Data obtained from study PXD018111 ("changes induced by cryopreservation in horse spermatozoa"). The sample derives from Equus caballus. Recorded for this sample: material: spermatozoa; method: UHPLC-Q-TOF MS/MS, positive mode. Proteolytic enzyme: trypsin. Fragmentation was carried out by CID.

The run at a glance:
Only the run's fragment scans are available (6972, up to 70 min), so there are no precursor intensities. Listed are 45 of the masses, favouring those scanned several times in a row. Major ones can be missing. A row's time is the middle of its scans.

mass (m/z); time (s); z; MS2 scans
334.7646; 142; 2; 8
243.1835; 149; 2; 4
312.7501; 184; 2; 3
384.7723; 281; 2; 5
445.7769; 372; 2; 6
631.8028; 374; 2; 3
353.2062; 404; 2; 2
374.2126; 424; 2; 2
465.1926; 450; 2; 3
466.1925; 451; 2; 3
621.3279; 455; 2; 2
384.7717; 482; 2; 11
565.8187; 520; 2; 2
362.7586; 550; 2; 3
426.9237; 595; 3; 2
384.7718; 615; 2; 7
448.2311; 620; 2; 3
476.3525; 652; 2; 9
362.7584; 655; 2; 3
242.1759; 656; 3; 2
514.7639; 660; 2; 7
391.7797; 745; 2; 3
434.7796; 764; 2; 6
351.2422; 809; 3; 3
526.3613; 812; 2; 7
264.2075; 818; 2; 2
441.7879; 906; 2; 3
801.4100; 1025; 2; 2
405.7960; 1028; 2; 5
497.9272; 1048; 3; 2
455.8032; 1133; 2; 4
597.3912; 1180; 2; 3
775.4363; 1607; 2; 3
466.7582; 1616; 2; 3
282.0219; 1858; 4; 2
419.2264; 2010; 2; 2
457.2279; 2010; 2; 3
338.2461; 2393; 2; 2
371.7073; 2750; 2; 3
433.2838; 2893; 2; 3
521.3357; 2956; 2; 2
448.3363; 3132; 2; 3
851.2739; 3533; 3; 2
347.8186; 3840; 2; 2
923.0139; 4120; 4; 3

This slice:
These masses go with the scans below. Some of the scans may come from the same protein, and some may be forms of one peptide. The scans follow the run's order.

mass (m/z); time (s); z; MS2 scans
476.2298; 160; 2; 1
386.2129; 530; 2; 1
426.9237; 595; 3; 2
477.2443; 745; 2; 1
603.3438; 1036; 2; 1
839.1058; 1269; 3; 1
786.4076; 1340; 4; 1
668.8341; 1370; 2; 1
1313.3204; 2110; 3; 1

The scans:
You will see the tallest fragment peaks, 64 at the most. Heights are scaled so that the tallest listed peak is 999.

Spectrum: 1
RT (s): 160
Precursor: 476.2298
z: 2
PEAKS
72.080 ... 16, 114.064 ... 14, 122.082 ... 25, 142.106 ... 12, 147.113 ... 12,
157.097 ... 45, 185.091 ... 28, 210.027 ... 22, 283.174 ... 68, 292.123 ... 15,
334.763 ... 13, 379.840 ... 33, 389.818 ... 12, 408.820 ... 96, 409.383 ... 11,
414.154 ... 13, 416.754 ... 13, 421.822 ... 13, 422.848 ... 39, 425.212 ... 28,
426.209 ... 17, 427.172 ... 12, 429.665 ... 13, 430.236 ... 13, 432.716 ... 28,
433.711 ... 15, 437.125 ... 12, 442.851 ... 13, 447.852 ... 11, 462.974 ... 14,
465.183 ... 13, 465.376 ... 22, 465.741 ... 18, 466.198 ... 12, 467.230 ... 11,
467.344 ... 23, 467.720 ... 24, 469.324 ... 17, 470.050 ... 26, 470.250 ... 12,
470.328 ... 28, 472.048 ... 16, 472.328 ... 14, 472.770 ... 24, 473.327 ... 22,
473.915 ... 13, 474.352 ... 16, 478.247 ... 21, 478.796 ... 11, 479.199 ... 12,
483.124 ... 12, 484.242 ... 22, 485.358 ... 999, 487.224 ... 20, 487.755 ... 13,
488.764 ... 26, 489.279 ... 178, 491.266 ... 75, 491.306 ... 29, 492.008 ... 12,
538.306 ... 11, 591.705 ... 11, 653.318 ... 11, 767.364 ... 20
Putative peptide: SPNDIYSR 90%
Interpreted peaks: a2 157.10, b2 185.09, b4 414.15, y3 425.21, y7^2 432.72, p-H2O^2 467.23, p-NH3^2 467.72, y4 538.31, y5 653.32, y6 767.36

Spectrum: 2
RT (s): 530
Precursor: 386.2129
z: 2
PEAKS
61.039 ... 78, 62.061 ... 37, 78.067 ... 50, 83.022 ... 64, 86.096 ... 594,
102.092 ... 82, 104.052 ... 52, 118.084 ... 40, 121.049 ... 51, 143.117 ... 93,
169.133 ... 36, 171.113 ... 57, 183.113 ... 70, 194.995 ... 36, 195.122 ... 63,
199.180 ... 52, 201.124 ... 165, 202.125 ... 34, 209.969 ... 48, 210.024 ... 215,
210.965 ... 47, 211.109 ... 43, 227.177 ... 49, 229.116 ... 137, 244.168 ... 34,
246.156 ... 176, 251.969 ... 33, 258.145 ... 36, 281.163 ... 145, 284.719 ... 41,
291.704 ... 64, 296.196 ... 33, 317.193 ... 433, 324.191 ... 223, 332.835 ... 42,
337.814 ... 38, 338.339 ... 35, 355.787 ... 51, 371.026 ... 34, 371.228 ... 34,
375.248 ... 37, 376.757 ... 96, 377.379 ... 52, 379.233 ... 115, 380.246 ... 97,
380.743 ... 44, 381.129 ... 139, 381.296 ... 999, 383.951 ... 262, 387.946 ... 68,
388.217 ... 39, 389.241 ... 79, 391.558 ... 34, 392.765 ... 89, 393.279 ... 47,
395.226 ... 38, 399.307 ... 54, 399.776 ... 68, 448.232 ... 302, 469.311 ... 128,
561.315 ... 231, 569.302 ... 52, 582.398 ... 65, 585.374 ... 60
Putative peptide: (-17.03)-QVLAMAR 85%
Interpreted peaks: immonium L/I 86.10, immonium M 104.05, a2 183.11, b2 211.11, y2 246.16, y5^2 281.16, a3 296.20, b3 324.19, b4 395.23, y4 448.23, y5 561.32

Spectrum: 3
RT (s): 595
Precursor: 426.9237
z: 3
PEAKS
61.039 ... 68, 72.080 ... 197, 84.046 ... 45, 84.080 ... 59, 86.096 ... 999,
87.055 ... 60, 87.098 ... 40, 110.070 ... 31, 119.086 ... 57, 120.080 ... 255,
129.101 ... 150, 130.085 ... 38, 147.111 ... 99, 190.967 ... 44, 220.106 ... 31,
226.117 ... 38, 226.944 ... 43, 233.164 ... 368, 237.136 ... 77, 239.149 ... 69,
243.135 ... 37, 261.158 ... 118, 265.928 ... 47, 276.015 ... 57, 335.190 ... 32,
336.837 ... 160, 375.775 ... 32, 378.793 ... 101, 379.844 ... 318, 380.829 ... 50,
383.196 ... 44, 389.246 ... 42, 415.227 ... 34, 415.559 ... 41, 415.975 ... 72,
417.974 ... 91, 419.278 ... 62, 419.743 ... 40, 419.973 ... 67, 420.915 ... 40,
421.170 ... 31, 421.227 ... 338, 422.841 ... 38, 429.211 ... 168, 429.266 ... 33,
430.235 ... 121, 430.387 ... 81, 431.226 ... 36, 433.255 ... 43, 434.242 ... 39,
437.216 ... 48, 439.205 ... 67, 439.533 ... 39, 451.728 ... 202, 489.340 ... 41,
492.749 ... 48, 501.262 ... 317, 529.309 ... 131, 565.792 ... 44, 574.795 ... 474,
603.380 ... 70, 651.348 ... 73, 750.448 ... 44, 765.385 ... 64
Putative peptide: RATTVFNTLKK 99%
Interpreted peaks: immonium V 72.08, immonium K-NH3 84.08, immonium L/I 86.10, immonium N 87.06, immonium L/I+i 87.10, immonium F 120.08, y1-H2O 129.10, y1-NH3 130.09, y1 147.11, p-H2O^3 420.92, b4 430.24, y4 489.34, b5 529.31, y5 603.38, y6 750.45

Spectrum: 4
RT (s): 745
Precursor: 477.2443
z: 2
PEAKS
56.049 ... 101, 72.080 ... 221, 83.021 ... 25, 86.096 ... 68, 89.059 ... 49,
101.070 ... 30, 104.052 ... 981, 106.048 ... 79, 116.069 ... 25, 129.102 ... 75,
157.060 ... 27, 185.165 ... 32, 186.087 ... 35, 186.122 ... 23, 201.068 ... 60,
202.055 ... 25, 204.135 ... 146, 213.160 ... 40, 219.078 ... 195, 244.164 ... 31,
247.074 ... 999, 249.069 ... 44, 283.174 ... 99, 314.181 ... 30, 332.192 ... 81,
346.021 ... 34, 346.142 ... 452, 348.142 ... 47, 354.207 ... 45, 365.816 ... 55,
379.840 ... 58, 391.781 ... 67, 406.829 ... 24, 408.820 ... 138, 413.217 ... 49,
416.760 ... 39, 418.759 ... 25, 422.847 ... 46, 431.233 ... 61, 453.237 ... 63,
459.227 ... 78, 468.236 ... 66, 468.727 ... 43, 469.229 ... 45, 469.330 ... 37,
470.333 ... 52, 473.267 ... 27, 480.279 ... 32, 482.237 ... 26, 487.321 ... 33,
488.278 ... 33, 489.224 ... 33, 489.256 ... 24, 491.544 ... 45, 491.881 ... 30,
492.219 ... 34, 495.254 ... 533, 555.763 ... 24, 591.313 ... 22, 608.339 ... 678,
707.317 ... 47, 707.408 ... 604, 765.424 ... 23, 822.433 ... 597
Putative peptide: MDVLYQGK 99%
Interpreted peaks: immonium V 72.08, immonium L/I 86.10, immonium Q 101.07, immonium M 104.05, y1-H2O 129.10, internal-VL-CO 185.17, internal-QG 186.09, y2-H2O 186.12, y2 204.14, internal-VL 213.16, a2 219.08, b2 247.07, y3-H2O 314.18, y3 332.19, b3 346.14, y6^2 354.21, a4 431.23, b4 459.23, p-H2O^2 468.24, p-NH3^2 468.73, p-NH3^2+i 469.23, y4 495.25, y5-NH3 591.31, y5 608.34, y6 707.41, y7 822.43

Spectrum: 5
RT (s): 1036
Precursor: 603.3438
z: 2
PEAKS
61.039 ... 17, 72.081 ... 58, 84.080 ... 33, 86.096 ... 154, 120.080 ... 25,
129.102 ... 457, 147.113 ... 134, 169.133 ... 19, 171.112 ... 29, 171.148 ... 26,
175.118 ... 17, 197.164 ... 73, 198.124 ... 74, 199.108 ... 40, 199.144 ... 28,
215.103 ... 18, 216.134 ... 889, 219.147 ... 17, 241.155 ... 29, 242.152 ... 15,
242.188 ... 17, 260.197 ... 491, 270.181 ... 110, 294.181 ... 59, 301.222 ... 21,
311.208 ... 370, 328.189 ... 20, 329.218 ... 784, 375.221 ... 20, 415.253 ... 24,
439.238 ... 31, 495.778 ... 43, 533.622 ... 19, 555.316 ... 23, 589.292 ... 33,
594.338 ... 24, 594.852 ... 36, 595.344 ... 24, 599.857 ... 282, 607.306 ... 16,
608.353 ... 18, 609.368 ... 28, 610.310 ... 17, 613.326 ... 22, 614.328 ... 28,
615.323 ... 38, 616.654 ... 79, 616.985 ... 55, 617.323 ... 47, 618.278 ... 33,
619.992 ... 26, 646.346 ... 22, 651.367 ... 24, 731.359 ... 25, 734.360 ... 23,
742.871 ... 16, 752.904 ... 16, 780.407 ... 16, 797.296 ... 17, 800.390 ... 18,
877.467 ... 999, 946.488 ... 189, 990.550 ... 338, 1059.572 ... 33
Putative peptide: SKLPEYLDIK 99%
Interpreted peaks: immonium K-NH3 84.08, immonium L/I 86.10, y1-H2O 129.10, y1 147.11, b2-H2O 198.12, b2-NH3 199.11, b2 216.13, y2-H2O 242.19, y2 260.20, a3 301.22, b3-H2O 311.21, b3 329.22, y3 375.22, y7^2 439.24, y8^2 495.78, b5 555.32, p-H2O^2 594.34, internal-PEYLD 618.28, y5 651.37, internal-PEYLDI 731.36, y6 780.41, y7 877.47, b8 946.49, y8 990.55, b9 1059.57

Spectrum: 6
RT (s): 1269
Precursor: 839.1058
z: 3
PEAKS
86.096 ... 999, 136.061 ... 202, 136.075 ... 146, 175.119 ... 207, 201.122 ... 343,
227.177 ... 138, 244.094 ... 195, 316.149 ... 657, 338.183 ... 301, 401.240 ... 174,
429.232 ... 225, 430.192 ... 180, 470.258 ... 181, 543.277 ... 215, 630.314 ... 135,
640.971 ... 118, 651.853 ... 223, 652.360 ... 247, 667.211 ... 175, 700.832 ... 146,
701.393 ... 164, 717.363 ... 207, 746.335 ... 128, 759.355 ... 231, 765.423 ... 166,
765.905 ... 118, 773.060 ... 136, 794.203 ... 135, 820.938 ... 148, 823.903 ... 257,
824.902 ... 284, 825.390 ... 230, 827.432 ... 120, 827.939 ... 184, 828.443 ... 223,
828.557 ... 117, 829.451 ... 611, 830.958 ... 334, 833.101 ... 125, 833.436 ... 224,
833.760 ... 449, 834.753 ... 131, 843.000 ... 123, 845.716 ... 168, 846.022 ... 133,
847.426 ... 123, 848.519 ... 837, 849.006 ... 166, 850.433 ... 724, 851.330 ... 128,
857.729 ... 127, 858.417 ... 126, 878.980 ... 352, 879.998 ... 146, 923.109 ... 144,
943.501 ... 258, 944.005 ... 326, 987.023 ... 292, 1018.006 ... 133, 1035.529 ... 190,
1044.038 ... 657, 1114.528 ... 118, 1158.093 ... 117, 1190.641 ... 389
Putative peptide: ISDINSEVQQVPLAESLKPEYR 99%
Interpreted peaks: immonium L/I 86.10, immonium Y 136.08, y1 175.12, b2 201.12, b3 316.15, y2 338.18, a4 401.24, b4 429.23, internal-SDIN 430.19, b5 543.28, b6 630.31, y11^2 651.85, y11^2+i 652.36, y12^2 701.39, b7 759.36, y13^2 765.42, y14-NH3^2 820.94, y14^2 829.45, p-H2O^3 833.10, p-NH3^3 833.44, b8 858.42, y15^2 878.98, y16^2 943.50, y16^2+i 944.01, y17^2 987.02, y18-NH3^2 1035.53, y18^2 1044.04, b10 1114.53, y20^2 1158.09

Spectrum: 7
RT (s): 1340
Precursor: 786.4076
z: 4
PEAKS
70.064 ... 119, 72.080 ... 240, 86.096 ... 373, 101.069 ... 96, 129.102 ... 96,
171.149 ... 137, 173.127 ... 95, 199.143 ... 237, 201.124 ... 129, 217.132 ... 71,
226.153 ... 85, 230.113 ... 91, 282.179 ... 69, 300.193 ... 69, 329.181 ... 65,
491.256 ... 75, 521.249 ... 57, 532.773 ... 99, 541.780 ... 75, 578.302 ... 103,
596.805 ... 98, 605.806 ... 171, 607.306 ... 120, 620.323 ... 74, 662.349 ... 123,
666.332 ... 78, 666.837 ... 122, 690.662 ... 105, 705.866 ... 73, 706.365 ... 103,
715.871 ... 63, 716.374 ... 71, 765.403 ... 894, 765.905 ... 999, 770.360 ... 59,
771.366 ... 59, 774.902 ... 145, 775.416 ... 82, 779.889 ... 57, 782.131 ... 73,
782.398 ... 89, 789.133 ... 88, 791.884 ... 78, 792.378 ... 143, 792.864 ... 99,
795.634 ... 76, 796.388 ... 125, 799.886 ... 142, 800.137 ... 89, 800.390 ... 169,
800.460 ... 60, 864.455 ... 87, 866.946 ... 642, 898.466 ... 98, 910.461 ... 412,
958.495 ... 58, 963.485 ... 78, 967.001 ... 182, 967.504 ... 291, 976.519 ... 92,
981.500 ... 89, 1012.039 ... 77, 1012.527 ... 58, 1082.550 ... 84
Putative peptide: EAPKPFPDVTQLSPSPDVTSGKPFLTSSGR 60%
Interpreted peaks: immonium P 70.06, immonium V 72.08, immonium L/I 86.10, immonium Q 101.07, internal-VT-CO 173.13, internal-VT 201.12, internal-PK 226.15, internal-TQ 230.11, internal-VTQ 329.18, b9^2 491.26, b10-H2O^2 532.77, b10^2 541.78, y17^3 578.30, b11-H2O^2 596.81, b11^2 605.81, y18^3 607.31, b12^2 662.35, b13^2 705.87, b13^2+i 706.37, y15-H2O^2 765.91, y15^2 774.90, y8 864.46, y17^2 866.95, y18^2 910.46, y19-NH3^2 958.50, b9-H2O 963.49, y19^2 967.00, y19^2+i 967.50, b9 981.50, b10 1082.55

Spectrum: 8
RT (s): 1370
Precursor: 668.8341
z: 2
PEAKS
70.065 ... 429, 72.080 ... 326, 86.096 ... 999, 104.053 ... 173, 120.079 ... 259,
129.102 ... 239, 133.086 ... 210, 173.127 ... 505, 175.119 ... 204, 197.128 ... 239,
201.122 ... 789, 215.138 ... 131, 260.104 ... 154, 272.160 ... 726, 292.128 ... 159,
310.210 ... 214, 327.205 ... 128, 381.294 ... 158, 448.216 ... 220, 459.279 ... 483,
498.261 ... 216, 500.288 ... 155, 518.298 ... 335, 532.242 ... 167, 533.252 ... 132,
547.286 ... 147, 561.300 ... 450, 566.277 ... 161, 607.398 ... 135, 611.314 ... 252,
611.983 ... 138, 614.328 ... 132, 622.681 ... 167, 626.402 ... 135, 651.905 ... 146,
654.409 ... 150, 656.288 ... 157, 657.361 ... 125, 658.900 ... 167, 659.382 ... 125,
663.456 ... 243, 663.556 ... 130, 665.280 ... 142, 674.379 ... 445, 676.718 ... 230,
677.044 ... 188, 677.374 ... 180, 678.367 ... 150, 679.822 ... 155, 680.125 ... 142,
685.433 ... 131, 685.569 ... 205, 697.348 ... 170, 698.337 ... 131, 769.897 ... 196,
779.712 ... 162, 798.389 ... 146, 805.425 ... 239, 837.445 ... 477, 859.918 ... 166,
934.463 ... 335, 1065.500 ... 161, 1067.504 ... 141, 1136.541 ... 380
Putative peptide: SLAMEMILTGDR 99%
Interpreted peaks: immonium L/I 86.10, immonium M 104.05, a2 173.13, y1 175.12, b2 201.12, b3 272.16, y4 448.22, b5 532.24, y9^2 533.25, y5 561.30, y6-NH3 657.36, y6 674.38, y7 805.43, y8 934.46, y9 1065.50, y10 1136.54

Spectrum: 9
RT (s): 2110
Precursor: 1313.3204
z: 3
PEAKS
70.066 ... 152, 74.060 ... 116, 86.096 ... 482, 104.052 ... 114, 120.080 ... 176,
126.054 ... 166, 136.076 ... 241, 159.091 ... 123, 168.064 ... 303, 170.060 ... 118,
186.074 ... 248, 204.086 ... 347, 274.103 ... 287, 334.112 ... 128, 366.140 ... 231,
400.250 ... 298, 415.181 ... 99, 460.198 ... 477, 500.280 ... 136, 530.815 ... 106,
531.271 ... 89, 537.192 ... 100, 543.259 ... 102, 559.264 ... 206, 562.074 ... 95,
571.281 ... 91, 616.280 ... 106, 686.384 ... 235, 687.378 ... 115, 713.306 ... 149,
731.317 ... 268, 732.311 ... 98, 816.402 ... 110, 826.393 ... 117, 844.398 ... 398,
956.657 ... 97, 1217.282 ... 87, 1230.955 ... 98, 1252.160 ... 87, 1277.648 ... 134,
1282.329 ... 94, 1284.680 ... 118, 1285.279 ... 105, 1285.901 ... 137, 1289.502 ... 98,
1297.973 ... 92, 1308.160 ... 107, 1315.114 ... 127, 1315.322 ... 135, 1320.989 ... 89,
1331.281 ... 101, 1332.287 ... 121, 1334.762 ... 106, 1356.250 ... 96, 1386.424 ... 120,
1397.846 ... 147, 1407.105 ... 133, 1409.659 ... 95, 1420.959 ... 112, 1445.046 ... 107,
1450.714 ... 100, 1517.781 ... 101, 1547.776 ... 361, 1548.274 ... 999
Putative peptide: SWWVGDIPVSGSLLTDWSQDTMNELHLAIPAEITR 60%
Interpreted peaks: immonium P 70.07, immonium T 74.06, immonium L/I 86.10, immonium M 104.05, immonium W 159.09, b3 460.20, y4-H2O 500.28, a4 531.27, b4 559.26, b5 616.28, y6 686.38, b6-H2O 713.31, b6 731.32, a7 816.40, b7-H2O 826.39, b7 844.40, y22^2 1277.65, y28^2 1547.78, y28^2+i 1548.27

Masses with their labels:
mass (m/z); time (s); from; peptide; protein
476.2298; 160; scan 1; SPNDIYSR; SPESP1
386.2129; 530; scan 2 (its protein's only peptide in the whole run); (-17.03)-QVLAMAR; ABCA10 (rests on one peptide)
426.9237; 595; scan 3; RATTVFNTLKK; SPESP1
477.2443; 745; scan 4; MDVLYQGK; IZUMO4
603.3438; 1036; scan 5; SKLPEYLDIK; SPESP1
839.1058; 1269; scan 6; ISDINSEVQQVPLAESLKPEYR; SPESP1
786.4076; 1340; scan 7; EAPKPFPDVTQLSPSPDVTSGKPFLTSSGR (uncertain); SPESP1, if the peptide is right
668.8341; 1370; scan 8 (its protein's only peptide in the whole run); SLAMEMILTGDR; ECHS1 (rests on one peptide)
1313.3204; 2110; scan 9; SWWVGDIPVSGSLLTDWSQDTMNELHLAIPAEITR (uncertain); IZUMO4, if the peptide is right

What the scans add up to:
- Scans 1, 3, 5 and 6: 4 peptides of Sperm equatorial segment protein 1 (SPESP1, A0A3Q2HFA8). These scans cover residues 52-59, 219-240, 297-306 and 315-325 of its 355 residues. Scan 7 may belong here too.